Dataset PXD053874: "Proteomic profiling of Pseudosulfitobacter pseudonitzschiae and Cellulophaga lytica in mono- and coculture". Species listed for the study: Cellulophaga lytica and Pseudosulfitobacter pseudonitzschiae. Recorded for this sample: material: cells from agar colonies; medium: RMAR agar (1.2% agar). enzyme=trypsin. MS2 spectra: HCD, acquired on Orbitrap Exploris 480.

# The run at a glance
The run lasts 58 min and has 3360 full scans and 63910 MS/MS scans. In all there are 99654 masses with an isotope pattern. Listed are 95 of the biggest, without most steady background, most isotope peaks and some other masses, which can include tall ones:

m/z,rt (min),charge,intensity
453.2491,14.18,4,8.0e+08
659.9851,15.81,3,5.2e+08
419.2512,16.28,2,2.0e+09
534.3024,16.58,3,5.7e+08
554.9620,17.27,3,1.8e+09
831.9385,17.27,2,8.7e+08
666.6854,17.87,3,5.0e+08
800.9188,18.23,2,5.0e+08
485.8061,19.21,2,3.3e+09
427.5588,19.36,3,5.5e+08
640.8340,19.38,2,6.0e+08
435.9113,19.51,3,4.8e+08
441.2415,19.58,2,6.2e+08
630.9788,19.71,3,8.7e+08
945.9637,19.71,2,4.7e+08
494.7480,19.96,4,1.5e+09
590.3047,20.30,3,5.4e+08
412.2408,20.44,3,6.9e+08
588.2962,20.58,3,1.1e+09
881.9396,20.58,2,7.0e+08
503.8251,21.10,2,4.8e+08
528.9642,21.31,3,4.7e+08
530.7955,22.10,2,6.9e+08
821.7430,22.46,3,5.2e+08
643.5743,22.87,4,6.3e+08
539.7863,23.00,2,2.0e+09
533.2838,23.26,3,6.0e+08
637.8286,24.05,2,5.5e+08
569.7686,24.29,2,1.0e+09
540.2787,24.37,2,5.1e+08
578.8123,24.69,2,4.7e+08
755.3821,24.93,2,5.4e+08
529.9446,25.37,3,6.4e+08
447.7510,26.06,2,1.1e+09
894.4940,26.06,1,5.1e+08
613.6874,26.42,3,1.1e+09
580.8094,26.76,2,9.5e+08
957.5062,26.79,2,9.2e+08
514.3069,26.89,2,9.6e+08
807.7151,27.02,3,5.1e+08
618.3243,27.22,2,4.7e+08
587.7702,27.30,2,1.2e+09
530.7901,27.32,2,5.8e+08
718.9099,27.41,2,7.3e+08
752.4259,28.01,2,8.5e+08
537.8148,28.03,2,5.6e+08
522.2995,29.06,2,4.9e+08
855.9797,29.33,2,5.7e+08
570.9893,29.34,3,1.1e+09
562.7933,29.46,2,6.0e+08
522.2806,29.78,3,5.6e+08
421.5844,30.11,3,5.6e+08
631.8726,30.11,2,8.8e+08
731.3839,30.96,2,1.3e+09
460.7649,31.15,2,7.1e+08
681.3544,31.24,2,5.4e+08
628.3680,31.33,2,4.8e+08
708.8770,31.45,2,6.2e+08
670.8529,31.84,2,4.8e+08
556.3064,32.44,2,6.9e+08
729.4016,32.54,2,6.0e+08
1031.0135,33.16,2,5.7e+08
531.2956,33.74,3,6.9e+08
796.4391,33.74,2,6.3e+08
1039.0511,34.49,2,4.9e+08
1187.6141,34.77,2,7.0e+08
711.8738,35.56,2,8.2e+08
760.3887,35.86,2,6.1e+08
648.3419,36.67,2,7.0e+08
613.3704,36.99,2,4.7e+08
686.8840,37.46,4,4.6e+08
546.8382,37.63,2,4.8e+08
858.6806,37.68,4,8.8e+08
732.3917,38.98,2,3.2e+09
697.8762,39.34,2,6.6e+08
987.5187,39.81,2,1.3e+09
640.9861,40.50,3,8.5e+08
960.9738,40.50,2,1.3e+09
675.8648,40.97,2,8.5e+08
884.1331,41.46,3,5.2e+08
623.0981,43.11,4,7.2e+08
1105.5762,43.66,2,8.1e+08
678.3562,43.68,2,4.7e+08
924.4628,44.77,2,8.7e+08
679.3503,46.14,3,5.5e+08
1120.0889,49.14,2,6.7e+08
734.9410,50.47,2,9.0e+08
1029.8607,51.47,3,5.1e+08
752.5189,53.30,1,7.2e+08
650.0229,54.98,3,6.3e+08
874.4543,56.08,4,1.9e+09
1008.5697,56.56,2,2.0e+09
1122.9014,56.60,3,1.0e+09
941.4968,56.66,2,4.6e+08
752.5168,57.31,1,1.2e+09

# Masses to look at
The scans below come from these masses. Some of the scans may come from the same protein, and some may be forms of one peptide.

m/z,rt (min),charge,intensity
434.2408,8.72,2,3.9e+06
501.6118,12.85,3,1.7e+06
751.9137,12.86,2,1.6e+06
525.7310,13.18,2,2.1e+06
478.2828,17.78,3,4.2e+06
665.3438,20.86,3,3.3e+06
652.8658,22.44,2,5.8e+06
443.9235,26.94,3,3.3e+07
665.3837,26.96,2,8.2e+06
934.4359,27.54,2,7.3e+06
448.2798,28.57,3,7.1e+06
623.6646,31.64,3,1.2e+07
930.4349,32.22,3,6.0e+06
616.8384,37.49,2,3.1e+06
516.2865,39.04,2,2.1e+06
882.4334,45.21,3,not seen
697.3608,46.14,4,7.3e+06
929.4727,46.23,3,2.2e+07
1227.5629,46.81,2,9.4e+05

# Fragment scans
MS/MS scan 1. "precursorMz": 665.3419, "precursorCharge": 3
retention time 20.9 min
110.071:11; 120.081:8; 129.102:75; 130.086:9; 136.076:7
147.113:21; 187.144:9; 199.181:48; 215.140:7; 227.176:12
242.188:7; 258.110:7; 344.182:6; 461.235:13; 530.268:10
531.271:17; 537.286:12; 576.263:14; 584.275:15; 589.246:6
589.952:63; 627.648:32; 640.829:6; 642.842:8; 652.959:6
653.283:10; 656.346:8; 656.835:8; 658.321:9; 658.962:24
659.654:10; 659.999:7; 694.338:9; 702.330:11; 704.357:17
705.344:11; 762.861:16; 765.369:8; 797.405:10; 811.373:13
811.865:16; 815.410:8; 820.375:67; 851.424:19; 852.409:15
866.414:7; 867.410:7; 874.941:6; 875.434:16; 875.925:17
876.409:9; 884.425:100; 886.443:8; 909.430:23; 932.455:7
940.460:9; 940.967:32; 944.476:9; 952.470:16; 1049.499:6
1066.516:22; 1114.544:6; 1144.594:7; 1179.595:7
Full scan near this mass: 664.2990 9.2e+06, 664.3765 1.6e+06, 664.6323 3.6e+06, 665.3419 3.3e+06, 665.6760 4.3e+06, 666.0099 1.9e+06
Peak annotations: immonium F = 120.081, y1-H2O = 129.102, y1-NH3 = 130.086, y1 = 147.113, internal TL-CO = 187.144, a2 = 199.181, internal TL = 215.140, b2 = 227.176, internal LK = 242.188, internal ETL = 344.182, y4 = 461.235, y5 = 576.263, y15+++ = 589.952, y16+++ = 627.648, y11++ = 640.829, y6 = 704.357, y12++ = 705.344, y13++ = 762.861, b7-H2O = 797.405, y14-H2O++ = 811.373, y14-NH3++ = 811.865, b7 = 815.410, y14++ = 820.375, y7 = 851.424, y15++ = 884.425, y16-NH3++ = 932.455, y16++ = 940.967, y8 = 952.470, y9-NH3 = 1049.499, y9 = 1066.516, y10 = 1179.595
Assignment: ILKDDETLNTFKDNAEK
Conf.: 0.99
Not ruled out: none

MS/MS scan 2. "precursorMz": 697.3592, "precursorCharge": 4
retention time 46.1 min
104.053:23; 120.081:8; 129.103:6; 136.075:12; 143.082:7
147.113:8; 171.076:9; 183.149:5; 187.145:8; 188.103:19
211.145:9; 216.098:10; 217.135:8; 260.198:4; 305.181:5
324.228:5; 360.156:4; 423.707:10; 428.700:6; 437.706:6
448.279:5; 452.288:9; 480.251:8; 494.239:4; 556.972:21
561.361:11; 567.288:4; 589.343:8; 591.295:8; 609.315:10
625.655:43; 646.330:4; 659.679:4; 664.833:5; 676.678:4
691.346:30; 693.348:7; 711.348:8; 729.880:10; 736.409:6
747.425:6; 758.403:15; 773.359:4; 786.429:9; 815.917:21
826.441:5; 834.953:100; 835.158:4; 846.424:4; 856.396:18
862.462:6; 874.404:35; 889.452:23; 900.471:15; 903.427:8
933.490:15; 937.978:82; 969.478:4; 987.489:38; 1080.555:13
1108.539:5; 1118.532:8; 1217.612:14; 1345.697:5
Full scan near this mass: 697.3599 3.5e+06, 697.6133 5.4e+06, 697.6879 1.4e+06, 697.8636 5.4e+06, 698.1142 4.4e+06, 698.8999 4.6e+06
Peak annotations: immonium M = 104.053, immonium F = 120.081, y1-H2O = 129.103, immonium Y = 136.075, y1 = 147.113, internal PL-CO = 183.149, a2 = 187.145, internal PL = 211.145, y2 = 260.198, internal PLL = 324.228, b8-H2O++ = 428.700, b8++ = 437.706, y4 = 448.279, internal PLLQ = 452.288, b9++ = 494.239, y15+++ = 556.972, y5 = 561.361, b5 = 567.288, internal PLLQH = 589.343, y11++ = 609.315, b12++ = 664.833, b7 = 711.348, y13++ = 729.880, internal PLLQHF = 736.409, y7 = 747.425, y14++ = 786.429, y15-NH3++ = 826.441, y15++ = 834.953, b8-H2O = 856.396, y8 = 862.462, b8 = 874.404, y16++ = 900.471, y9 = 933.490, b9-H2O = 969.478, b9 = 987.489, y10 = 1080.555, b10 = 1118.532, y11 = 1217.612, y12 = 1345.697
Assignment: TLSHQGSYLMPLLQHFADADLSTLK
Conf.: 0.99
Not ruled out: none

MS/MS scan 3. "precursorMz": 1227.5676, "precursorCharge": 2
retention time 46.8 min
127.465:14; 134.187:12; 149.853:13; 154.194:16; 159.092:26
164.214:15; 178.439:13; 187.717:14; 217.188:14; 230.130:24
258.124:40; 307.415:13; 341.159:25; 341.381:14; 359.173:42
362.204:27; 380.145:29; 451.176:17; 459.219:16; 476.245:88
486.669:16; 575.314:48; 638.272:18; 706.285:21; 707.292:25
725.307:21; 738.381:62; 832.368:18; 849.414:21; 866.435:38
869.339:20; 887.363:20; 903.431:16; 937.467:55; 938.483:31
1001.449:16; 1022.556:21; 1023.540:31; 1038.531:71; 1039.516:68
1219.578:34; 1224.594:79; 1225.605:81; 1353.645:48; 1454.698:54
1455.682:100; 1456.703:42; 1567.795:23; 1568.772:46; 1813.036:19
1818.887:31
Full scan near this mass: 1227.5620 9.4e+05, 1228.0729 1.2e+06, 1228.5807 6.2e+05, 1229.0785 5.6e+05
Peak annotations: immonium W = 159.092, a2 = 230.130, b2 = 258.124, b3-H2O = 341.159, b3 = 359.173, y3 = 362.204, internal TYD = 380.145, y4-NH3 = 459.219, y4 = 476.245, y5 = 575.314, b6-H2O = 706.285, y6 = 738.381, y7-NH3 = 849.414, y7 = 866.435, b7-H2O = 869.339, b7 = 887.363, y8 = 937.467, y9 = 1038.531, y10 = 1224.594, y10 isotope = 1225.605, y11 = 1353.645, y12 = 1454.698, y13 = 1567.795
Assignment: WATYDSYLTEWTAQYVNNTK
Conf.: 0.99
Not ruled out: none

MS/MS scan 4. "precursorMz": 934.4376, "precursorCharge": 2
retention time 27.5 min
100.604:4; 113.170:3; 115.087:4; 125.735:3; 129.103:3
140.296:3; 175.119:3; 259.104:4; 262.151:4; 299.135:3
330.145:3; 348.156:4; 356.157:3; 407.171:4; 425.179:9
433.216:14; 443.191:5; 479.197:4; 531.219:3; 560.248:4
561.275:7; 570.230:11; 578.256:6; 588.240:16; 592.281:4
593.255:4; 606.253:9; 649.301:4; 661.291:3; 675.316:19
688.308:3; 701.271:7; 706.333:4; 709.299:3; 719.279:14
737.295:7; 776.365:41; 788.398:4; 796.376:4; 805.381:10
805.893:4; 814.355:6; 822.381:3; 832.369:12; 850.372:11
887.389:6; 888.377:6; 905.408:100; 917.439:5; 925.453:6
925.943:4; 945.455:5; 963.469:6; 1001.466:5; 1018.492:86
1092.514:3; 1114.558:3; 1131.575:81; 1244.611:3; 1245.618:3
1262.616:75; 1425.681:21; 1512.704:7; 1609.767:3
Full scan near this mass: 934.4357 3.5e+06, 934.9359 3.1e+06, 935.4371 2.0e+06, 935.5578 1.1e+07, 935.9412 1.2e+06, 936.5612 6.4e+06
Peak annotations: y1 = 175.119, b4 = 259.104, y2 = 262.151, internal SGGP = 299.135, internal PSY-H2O = 330.145, internal PSY = 348.156, b5 = 356.157, b6-H2O = 425.179, y4 = 433.216, b6 = 443.191, internal PSYM = 479.197, y5 = 561.275, a7 = 578.256, b7-H2O = 588.240, internal PSYML = 592.281, b7 = 606.253, y6 = 675.316, a8 = 709.299, b8-H2O = 719.279, b8 = 737.295, y7 = 776.365, y14-H2O++ = 796.376, y14++ = 805.381, a9 = 822.381, b9-H2O = 832.369, b9 = 850.372, y8-NH3 = 888.377, y8 = 905.408, b10-H2O = 945.455, b10 = 963.469, y9-NH3 = 1001.466, y9 = 1018.492, b11 = 1092.514, y10-NH3 = 1114.558, y10 = 1131.575, y11-H2O = 1244.611, y11-H2O isotope = 1245.618, y11 = 1262.616, y12 = 1425.681, y13 = 1512.704, y14 = 1609.767
Assignment: GSGGPSYMLIETNQGNSR
Conf.: 0.99
Not ruled out: none

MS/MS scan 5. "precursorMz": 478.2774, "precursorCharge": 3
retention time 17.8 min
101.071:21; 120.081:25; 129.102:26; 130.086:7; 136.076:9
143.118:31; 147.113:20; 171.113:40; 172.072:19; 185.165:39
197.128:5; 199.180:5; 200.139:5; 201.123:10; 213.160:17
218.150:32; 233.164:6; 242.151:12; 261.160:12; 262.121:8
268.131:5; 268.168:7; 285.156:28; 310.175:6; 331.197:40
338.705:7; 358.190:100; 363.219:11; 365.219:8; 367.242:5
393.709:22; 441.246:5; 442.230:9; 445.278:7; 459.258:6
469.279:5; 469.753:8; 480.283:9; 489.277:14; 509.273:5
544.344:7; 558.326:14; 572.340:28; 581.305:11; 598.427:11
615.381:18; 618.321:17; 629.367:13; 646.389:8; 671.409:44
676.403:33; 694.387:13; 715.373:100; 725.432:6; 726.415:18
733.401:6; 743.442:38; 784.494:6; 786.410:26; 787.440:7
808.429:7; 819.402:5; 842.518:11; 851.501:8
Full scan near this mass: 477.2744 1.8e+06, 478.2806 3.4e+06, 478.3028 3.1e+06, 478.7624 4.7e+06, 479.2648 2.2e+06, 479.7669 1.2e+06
Peak annotations: immonium Q = 101.071, y1-H2O = 129.102, y1-NH3 = 130.086, immonium Y = 136.076, y1 = 147.113, b5-H2O++ = 242.151, y2 = 310.175, y6++ = 338.705, y4 = 480.283, b6 = 558.326, b7 = 629.367, y6 = 676.403, y7-NH3 = 787.440
Assignment: KSALTGAQPVAVYK
Conf.: 0.90
Not ruled out: none
Likely interfering peptide: IVQAVNIAK (2+), giving b2 = 213.160, y2 = 218.150, y4 = 445.278, y5 = 544.344, y6 = 615.381, y7 = 743.442

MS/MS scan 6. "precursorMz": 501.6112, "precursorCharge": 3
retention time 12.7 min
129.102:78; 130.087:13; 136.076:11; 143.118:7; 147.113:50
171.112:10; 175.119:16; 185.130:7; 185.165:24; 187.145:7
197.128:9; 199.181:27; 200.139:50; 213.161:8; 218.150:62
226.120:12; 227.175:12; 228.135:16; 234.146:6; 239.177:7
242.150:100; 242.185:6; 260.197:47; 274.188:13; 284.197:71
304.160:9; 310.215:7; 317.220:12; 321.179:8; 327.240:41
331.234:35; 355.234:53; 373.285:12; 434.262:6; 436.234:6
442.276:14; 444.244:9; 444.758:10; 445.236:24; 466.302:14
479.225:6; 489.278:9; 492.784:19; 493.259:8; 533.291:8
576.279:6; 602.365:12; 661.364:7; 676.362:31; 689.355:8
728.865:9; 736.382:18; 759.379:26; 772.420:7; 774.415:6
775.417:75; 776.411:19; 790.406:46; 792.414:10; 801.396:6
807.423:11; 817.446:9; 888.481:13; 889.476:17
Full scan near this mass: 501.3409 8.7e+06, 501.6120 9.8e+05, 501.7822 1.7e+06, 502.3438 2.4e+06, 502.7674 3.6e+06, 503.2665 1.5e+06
Peak annotations: y1-H2O = 129.102, y1-NH3 = 130.087, y1 = 147.113, b4++ = 228.135, y2 = 234.146, y3 = 321.179, y4 = 434.262, y7 = 736.382, y8-NH3 = 790.406, y8 = 807.423
Assignment: TKPQQLASNTISSK
Conf.: 0.90
Not ruled out: none

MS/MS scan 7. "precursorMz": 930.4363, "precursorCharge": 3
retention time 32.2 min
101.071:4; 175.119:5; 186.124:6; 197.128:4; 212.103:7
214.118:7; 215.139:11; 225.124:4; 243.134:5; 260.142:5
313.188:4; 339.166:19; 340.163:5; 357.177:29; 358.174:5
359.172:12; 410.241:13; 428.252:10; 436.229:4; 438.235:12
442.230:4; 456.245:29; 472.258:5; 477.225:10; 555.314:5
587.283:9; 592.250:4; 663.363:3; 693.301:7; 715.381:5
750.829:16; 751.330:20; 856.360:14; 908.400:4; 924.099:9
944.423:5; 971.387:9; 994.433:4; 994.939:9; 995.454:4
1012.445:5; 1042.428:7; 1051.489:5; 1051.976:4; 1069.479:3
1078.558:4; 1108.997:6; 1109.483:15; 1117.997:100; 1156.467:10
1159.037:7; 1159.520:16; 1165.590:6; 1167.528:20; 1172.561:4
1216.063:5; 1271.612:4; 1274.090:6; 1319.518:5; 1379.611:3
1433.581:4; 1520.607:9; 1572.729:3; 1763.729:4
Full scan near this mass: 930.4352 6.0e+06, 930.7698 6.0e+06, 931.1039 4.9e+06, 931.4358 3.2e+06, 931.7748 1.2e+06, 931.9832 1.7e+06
Peak annotations: immonium Q = 101.071, y1 = 175.119, internal NV-CO = 186.124, internal VP = 197.128, internal PN = 212.103, internal NV = 214.118, a2 = 215.139, b2-H2O = 225.124, b2 = 243.134, internal NVV = 313.188, b3-H2O = 339.166, b3 = 357.177, internal PNF = 359.172, internal NVVP = 410.241, a4 = 428.252, b4-H2O = 438.235, b4 = 456.245, internal PNFI = 472.258, y3 = 477.225, b5 = 555.314, internal PNFID = 587.283, y4 = 592.250, y5 = 693.301, internal PNFIDK = 715.381, y6 = 856.360, y7 = 971.387, y16++ = 1012.445, y8 = 1042.428, y17++ = 1069.479, y18-H2O++ = 1108.997, y18-NH3++ = 1109.483, y18++ = 1117.997, y9 = 1156.467, y19++ = 1167.528, y21++ = 1274.090, y10 = 1319.518, y11 = 1433.581, y12 = 1520.607, y14 = 1763.729
Assignment: EINVVPNFIDKSNYNADYTDC[+71.0371]QR
Conf.: 0.90
Not ruled out: none

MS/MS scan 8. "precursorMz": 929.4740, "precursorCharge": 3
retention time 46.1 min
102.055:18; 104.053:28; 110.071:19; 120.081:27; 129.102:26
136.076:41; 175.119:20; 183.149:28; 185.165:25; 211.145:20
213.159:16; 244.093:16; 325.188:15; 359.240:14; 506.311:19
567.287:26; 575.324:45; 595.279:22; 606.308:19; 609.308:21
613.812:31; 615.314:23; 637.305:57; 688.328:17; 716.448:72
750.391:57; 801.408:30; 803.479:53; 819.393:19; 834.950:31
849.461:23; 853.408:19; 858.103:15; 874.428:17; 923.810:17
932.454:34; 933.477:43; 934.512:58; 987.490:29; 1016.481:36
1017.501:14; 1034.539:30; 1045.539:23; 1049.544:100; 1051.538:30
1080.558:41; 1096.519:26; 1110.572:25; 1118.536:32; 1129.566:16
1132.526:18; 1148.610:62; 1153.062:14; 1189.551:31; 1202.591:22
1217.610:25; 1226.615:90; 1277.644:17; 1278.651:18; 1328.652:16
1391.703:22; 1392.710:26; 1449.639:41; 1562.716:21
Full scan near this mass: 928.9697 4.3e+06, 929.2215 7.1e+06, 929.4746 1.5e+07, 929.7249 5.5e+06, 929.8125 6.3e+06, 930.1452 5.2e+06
Same neutral mass as scan 2, at another charge and at about the same time. Recurring here: scan 2's b5, b9, b10, y9, y10, y11, y11++ and y15++.
Peak annotations: immonium M = 104.053, immonium H = 110.071, immonium F = 120.081, y1-H2O = 129.102, immonium Y = 136.076, b5 = 567.287, b6-H2O = 606.308, y11++ = 609.308, y15++ = 834.950, y23+++ = 858.103, precursor-NH3+++ = 923.810, y9 = 933.477, b9 = 987.490, y10 = 1080.558, y20++ = 1110.572, b10 = 1118.536, y11 = 1217.610, y23-H2O++ = 1277.644, b12 = 1328.652
Assignment: TLSHQGSYLMPLLQHFADADLSTLK
Conf.: 0.90
Not ruled out: none
Likely interfering peptide: IVPNLIKWTAEDGKSYDDLDELYGQVLGQYNR (4+), giving y1 = 175.119, b2 = 213.159, y5 = 637.305, y6 = 750.391, y7 = 849.461, y9 = 1034.539

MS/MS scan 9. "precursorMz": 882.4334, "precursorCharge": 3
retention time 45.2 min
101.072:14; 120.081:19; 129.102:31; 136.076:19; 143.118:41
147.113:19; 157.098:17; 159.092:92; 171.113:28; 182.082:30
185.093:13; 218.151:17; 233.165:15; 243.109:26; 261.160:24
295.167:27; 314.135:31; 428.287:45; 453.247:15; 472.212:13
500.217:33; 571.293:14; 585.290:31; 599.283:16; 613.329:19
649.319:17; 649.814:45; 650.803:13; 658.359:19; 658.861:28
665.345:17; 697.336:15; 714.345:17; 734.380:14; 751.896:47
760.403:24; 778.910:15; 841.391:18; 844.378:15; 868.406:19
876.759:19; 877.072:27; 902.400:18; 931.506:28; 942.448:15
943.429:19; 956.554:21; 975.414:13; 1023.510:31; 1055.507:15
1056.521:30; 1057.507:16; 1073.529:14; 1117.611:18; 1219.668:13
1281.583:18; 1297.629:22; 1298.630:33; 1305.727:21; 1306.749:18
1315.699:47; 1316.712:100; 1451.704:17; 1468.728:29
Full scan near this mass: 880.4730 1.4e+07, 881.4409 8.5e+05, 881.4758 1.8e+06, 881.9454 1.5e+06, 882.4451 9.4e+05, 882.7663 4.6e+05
Peak annotations: no assignments
Assignment: unidentified

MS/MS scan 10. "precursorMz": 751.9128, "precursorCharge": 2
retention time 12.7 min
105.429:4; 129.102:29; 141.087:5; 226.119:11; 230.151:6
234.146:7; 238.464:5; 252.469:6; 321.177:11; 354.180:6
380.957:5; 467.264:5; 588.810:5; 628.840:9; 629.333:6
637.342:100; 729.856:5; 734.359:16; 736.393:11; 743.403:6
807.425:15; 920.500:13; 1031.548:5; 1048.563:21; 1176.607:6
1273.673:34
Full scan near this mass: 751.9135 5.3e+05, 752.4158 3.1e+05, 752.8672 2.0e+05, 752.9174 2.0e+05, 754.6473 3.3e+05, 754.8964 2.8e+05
The same neutral mass as scan 6, in a different charge state and at about the same time. Shared peaks include scan 6's y2, y3, y7 and y8.
Peak annotations: y1-H2O = 129.102, internal PQ = 226.119, b2 = 230.151, y2 = 234.146, y3 = 321.177, internal PQQ = 354.180, internal PQQL = 467.264, y11++ = 588.810, y12-NH3++ = 628.840, y12++ = 637.342, y7 = 736.393, precursor-NH3++ = 743.403, y8 = 807.425, y9 = 920.500, y10-NH3 = 1031.548, y10 = 1048.563, y11 = 1176.607, y12 = 1273.673
Assignment: TKPQQLASNTISSK
Conf.: 0.99
Not ruled out: none

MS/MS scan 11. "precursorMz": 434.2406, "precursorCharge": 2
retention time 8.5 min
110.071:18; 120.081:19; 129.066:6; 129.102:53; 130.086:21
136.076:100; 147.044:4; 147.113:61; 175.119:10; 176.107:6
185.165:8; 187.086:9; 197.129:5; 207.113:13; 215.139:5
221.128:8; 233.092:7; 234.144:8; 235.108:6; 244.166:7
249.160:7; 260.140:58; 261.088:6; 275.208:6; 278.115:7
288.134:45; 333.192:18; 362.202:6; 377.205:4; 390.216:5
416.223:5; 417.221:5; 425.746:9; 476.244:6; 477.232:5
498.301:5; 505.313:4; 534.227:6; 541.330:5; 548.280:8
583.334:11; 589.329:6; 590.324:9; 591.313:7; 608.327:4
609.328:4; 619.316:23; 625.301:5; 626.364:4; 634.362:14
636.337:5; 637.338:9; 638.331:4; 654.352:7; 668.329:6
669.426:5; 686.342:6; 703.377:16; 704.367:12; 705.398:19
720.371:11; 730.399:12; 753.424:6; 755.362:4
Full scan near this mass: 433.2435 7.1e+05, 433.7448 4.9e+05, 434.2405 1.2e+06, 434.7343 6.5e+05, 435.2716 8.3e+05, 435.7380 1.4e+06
Peak annotations: no assignments
Assignment: no peptide assigned

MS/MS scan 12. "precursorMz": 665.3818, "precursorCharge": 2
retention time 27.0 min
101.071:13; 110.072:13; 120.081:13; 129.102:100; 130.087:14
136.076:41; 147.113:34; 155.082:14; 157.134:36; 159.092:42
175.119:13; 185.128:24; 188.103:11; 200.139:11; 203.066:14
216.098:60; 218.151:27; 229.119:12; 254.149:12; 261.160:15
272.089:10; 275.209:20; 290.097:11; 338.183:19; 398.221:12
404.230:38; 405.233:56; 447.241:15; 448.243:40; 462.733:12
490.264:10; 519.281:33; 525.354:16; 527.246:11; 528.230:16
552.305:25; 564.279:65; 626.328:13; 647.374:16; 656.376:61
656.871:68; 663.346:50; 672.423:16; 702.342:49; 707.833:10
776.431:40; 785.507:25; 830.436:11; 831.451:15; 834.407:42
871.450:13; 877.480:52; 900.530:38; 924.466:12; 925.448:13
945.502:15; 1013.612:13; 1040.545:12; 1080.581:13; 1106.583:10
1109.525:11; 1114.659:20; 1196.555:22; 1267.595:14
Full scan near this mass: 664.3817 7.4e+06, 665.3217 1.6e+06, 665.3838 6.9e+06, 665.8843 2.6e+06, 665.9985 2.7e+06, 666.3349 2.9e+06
Peak annotations: a1 = 101.071, immonium H = 110.072, immonium F = 120.081, y1-H2O = 129.102, y1-NH3 = 130.087, y1 = 147.113, a2 = 188.103, b2 = 216.098, y2 = 275.209, internal LFH = 398.221, b8-H2O++ = 462.733, b9-H2O++ = 519.281, y4 = 525.354, b5-H2O = 527.246, b5-NH3 = 528.230, precursor-H2O++ = 656.376, precursor-NH3++ = 656.871, y5 = 672.423, y6 = 785.507, y7 = 900.530, b8-H2O = 924.466, b8-NH3 = 925.448, y8 = 1013.612, y9 = 1114.659
Assignment: QSTLDLFHIKK
Conf.: 0.99
Not ruled out: none

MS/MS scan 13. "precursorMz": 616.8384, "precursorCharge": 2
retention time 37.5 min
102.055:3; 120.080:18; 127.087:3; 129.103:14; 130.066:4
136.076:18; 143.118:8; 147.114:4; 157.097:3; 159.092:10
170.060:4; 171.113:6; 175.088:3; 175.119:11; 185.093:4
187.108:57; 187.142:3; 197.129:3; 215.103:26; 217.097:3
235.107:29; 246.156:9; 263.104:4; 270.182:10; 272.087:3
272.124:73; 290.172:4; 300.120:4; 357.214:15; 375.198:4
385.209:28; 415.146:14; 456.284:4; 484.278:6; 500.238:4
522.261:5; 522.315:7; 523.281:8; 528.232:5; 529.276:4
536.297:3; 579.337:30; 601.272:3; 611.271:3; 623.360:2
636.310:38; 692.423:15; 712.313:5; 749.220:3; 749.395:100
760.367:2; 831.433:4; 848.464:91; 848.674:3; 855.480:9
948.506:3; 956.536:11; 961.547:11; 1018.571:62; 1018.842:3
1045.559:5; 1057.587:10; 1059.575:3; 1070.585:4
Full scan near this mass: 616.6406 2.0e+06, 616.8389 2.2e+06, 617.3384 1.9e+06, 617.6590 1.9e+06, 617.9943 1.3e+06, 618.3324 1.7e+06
Peak annotations: immonium E = 102.055, immonium F = 120.080, internal VG-CO = 129.103, internal GL-CO = 143.118, internal VG = 157.097, internal GL = 171.113, y1 = 175.119, a2 = 187.108, b2 = 215.103, y2 = 246.156, internal VGL = 270.182, b3 = 272.124, a4 = 357.214, y3 = 375.198, b4 = 385.209, a5 = 456.284, b5 = 484.278, y5 = 636.310, y6 = 749.395, y7-NH3 = 831.433, y7 = 848.464, y8 = 961.547, y9 = 1018.571
Assignment: DVGLVLNFEAR
Conf.: 0.99
Not ruled out: none

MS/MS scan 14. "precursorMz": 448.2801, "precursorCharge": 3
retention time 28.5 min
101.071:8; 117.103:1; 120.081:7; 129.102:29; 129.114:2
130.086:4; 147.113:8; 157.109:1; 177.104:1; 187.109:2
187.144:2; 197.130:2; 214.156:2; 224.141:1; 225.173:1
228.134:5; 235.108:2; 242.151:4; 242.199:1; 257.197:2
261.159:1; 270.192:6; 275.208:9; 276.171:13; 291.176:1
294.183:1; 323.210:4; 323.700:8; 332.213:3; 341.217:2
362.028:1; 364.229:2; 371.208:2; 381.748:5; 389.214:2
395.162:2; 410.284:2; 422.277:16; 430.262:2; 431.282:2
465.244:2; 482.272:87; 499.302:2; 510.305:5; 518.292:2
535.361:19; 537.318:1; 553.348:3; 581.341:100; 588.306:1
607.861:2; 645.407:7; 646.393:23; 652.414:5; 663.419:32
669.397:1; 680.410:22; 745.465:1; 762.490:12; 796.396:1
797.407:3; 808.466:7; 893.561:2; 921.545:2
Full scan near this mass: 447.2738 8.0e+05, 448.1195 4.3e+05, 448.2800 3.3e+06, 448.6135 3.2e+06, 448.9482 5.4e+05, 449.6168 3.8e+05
Peak annotations: immonium Q = 101.071, immonium F = 120.081, y1-H2O = 129.102, a1 = 129.114, y1-NH3 = 130.086, y1 = 147.113, internal QI-CO = 214.156, internal VQ = 228.134, internal QI = 242.151, a2 = 242.199, y2-H2O = 257.197, internal IF = 261.159, b2 = 270.192, y2 = 275.208, internal FK = 276.171, b5++ = 291.176, y5-NH3++ = 323.700, y5++ = 332.213, internal VQI = 341.217, y6++ = 381.748, y3 = 422.277, y7++ = 431.282, b4-NH3 = 465.244, b4 = 482.272, y4 = 535.361, y9++ = 537.318, a5 = 553.348, b5 = 581.341, y5-NH3 = 646.393, a6 = 652.414, y5 = 663.419, b6 = 680.410, y6-NH3 = 745.465, y6 = 762.490, b7 = 808.466, a8 = 893.561, b8 = 921.545
Assignment: RIPDVVQIFKK
Conf.: 0.99
Not ruled out: none

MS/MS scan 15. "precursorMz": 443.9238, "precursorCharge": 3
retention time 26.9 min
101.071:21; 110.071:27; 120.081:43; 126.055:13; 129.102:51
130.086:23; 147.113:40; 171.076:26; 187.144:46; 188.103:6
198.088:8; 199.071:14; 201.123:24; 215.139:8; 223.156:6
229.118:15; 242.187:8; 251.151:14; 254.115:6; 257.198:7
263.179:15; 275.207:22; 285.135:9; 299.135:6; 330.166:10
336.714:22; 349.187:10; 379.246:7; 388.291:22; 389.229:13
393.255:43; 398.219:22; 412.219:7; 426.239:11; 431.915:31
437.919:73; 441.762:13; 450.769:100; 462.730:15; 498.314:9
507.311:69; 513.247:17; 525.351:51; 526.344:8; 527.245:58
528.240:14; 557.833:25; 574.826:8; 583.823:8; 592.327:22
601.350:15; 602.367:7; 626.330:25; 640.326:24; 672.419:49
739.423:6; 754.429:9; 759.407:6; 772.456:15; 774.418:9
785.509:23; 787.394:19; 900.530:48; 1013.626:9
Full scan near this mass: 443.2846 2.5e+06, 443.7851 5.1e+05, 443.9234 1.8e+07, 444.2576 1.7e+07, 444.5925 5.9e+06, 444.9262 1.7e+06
Same neutral mass as scan 12, at another charge and at about the same time. Shared peaks include scan 12's y1, y2, y4, y5, y6 and y7.
Peak annotations: a1 = 101.071, immonium H = 110.071, immonium F = 120.081, y1-H2O = 129.102, y1-NH3 = 130.086, y1 = 147.113, internal TL-CO = 187.144, a2 = 188.103, b2-H2O = 198.088, b2-NH3 = 199.071, internal LD-CO = 201.123, internal TL = 215.139, internal HI-CO = 223.156, internal LD = 229.118, internal IK = 242.187, internal HI = 251.151, y2-H2O = 257.198, y4++ = 263.179, y2 = 275.207, internal FH = 285.135, b3-H2O = 299.135, internal TLD = 330.166, y5++ = 336.714, internal HIK = 379.246, y3 = 388.291, y6++ = 393.255, internal LFH = 398.219, b4-H2O = 412.219, precursor-H2O+++ = 437.919, y7-H2O++ = 441.762, y7++ = 450.769, b8-H2O++ = 462.730, y8++ = 507.311, internal DLFH = 513.247, y4 = 525.351, b5-H2O = 527.245, y9++ = 557.833, b10++ = 592.327, y10++ = 601.350, b6-H2O = 640.326, y5 = 672.419, y6 = 785.509, b7-H2O = 787.394, y7 = 900.530
Assignment: QSTLDLFHIKK
Conf.: 0.99
Not ruled out: none

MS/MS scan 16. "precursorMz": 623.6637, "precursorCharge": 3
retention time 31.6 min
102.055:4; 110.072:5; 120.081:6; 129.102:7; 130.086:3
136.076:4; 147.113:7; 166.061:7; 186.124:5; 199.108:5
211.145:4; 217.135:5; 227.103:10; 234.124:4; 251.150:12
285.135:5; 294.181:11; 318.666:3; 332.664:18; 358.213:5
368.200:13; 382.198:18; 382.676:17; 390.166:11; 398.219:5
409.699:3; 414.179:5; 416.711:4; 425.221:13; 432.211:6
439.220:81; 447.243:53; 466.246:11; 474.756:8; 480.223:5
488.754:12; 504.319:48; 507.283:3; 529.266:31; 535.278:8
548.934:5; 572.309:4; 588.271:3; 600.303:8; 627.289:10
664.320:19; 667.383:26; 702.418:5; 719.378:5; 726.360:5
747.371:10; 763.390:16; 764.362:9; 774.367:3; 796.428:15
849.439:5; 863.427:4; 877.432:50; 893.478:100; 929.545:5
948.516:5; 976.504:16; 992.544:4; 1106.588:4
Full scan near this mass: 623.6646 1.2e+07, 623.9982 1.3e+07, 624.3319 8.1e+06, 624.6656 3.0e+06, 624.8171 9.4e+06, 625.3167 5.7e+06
Peak annotations: immonium E = 102.055, immonium H = 110.072, immonium F = 120.081, y1-H2O = 129.102, y1-NH3 = 130.086, immonium Y = 136.076, y1 = 147.113, internal PE-CO = 199.108, internal PL = 211.145, internal PE = 227.103, b2 = 251.150, internal HF = 285.135, y2 = 294.181, b5++ = 332.664, internal PLF = 358.213, b6++ = 382.198, internal PEY = 390.166, b3 = 398.219, internal FHE = 414.179, b7++ = 439.220, y7++ = 447.243, internal HEVN = 480.223, b8++ = 488.754, y4 = 504.319, a4 = 507.283, b4 = 535.278, internal PEYPL = 600.303, b5 = 664.320, y5 = 667.383, internal PEYPLF = 747.371, b6 = 763.390, y6 = 796.428, a7 = 849.439, b7 = 877.432, y7 = 893.478, b8 = 976.504, y8 = 992.544, y9 = 1106.588
Assignment: IHFHEVNVPEYPLFK
Conf.: 0.99
Not ruled out: none

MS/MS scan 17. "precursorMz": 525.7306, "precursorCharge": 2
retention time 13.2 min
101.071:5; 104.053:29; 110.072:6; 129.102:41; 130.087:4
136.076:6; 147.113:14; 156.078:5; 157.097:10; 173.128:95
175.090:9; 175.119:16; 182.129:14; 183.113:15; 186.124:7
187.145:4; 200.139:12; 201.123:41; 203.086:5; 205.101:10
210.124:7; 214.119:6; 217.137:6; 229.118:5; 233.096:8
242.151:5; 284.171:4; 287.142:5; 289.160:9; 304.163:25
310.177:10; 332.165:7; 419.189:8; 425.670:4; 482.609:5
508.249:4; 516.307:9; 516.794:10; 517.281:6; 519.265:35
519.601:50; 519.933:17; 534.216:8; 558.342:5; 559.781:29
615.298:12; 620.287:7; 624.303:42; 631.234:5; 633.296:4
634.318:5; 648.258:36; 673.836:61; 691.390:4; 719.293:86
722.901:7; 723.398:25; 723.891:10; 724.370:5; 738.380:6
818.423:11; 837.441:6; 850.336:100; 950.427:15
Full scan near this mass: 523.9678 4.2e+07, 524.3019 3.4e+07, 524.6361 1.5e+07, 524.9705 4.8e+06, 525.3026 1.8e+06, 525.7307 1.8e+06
Peak annotations: immonium M = 104.053, a2 = 173.128, internal MA-CO = 175.090, y1 = 175.119, b2-H2O = 183.113, b2 = 201.123, internal MA = 203.086, y2 = 304.163, b3 = 332.165, y3 = 419.189, y7++ = 425.670, y4 = 534.216, y5-NH3 = 631.234, y5 = 648.258, y6 = 719.293, y7 = 850.336
Assignment: SLMANDDER
Conf.: 0.99
Not ruled out: none

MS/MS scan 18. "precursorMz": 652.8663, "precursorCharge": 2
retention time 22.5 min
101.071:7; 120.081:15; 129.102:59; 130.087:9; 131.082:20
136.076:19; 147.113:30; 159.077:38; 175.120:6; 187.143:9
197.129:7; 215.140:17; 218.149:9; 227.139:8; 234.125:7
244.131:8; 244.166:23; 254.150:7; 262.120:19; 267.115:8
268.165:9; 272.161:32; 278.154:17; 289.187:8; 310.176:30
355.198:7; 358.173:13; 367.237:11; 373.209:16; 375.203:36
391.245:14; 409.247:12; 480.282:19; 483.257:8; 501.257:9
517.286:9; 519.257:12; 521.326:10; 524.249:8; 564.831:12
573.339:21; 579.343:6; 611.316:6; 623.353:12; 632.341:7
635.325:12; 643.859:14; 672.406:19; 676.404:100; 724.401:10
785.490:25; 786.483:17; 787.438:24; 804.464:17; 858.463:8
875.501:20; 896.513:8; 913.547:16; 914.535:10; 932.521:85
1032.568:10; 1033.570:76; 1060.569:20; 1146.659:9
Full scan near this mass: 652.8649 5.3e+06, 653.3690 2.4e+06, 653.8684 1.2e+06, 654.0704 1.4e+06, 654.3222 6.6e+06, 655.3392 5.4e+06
Compared with scan 5, this peptide measures about 128.09 Da lighter. Shared peaks include that scan's y1, y2, y4 and y6.
Peak annotations: immonium Q = 101.071, y1-H2O = 129.102, y1-NH3 = 130.087, a2 = 131.082, immonium Y = 136.076, y1 = 147.113, b2 = 159.077, internal LT-CO = 187.143, internal PV = 197.129, internal LT = 215.140, a3 = 244.166, b3-H2O = 254.150, internal PVA = 268.165, b3 = 272.161, y2 = 310.176, b4-H2O = 355.198, internal TGAQ = 358.173, internal PVAV = 367.237, b4 = 373.209, y3 = 409.247, y4 = 480.282, b6-H2O = 483.257, y10++ = 517.286, y11-H2O++ = 564.831, b7-H2O = 611.316, precursor-H2O++ = 643.859, y6 = 676.404, y7-NH3 = 787.438, y7 = 804.464, y8 = 875.501, y9 = 932.521, y10 = 1033.570, y11 = 1146.659
Assignment: SALTGAQPVAVYK
Conf.: 0.99
Not ruled out: none

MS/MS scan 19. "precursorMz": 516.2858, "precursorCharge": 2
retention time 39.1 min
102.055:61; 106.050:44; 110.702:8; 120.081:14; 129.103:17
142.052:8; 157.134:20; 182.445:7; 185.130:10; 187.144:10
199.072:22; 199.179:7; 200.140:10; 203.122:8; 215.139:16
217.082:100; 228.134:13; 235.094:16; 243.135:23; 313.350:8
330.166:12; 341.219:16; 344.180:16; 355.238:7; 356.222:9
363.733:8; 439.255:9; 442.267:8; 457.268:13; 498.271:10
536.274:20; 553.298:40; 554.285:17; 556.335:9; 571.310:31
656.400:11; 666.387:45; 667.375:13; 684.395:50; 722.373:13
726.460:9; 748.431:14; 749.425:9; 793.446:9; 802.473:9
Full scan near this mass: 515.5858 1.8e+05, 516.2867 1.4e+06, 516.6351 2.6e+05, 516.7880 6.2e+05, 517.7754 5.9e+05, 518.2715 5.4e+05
Peak annotations: immonium E = 102.055, y1 = 106.050, internal LT-CO = 187.144, a2 = 200.140, internal LT = 215.139, y2-H2O = 217.082, b2 = 228.134, y2 = 235.094, internal EL = 243.135, y3-H2O = 330.166, b3 = 341.219, internal LTE = 344.180, b4 = 442.267, internal LTEL = 457.268, b5-H2O = 553.298, b5-NH3 = 554.285, b5 = 571.310, a6 = 656.400, b6-H2O = 666.387, b6 = 684.395
Assignment: QVLTELLES
Conf.: 0.99
Not ruled out: none

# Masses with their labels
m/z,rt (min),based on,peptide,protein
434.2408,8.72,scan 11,unlabelled,-
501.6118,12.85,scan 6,TKPQQLASNTISSK,Vacuolar membrane protease (F0R9L5)
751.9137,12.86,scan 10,TKPQQLASNTISSK,Vacuolar membrane protease (F0R9L5)
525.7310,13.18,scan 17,SLMANDDER,Glycosyl transferase group 1 (F0R9T0)
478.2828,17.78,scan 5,KSALTGAQPVAVYK,DSBA oxidoreductase (F0RI84)
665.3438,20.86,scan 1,ILKDDETLNTFKDNAEK,Glycosyl transferase group 1 (F0R9T0)
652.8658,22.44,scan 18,SALTGAQPVAVYK,DSBA oxidoreductase (F0RI84)
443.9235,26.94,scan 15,QSTLDLFHIKK,Glycosyl transferase group 1 (F0R9T0)
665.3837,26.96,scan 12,QSTLDLFHIKK,Glycosyl transferase group 1 (F0R9T0)
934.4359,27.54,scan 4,GSGGPSYMLIETNQGNSR,Vacuolar membrane protease (F0R9L5)
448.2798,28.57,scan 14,RIPDVVQIFKK,Glycosyl transferase group 1 (F0R9T0)
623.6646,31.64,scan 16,IHFHEVNVPEYPLFK,Glycosyl transferase group 1 (F0R9T0)
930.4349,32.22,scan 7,EINVVPNFIDKSNYNADYTDC[+71.0371]QR,Glycosyl transferase group 1 (F0R9T0)
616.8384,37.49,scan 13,DVGLVLNFEAR,Vacuolar membrane protease (F0R9L5)
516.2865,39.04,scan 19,QVLTELLES,DSBA oxidoreductase (F0RI84)
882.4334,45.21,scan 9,unlabelled,-
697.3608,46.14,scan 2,TLSHQGSYLMPLLQHFADADLSTLK,Vacuolar membrane protease (F0R9L5)
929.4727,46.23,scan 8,TLSHQGSYLMPLLQHFADADLSTLK,Vacuolar membrane protease (F0R9L5)
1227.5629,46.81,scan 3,WATYDSYLTEWTAQYVNNTK,Vacuolar membrane protease (F0R9L5)

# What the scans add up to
- Scans 1, 7, 12, 14, 15, 16 and 17: 6 peptides of Glycosyl transferase group 1 (Celly_2608, F0R9T0). These scans cover residues 50-64, 157-199, 212-222 and 334-350 of its 381 residues.
- Scans 2, 3, 4, 6, 8, 10 and 13: 5 peptides of Vacuolar membrane protease (Celly_1523, F0R9L5). These scans cover residues 185-213, 282-306 and 579-612 of its 759 residues.
- Scans 5, 18 and 19: 3 peptides of DSBA oxidoreductase (Celly_0375, F0RI84). These scans cover residues 192-214 of its 214 residues.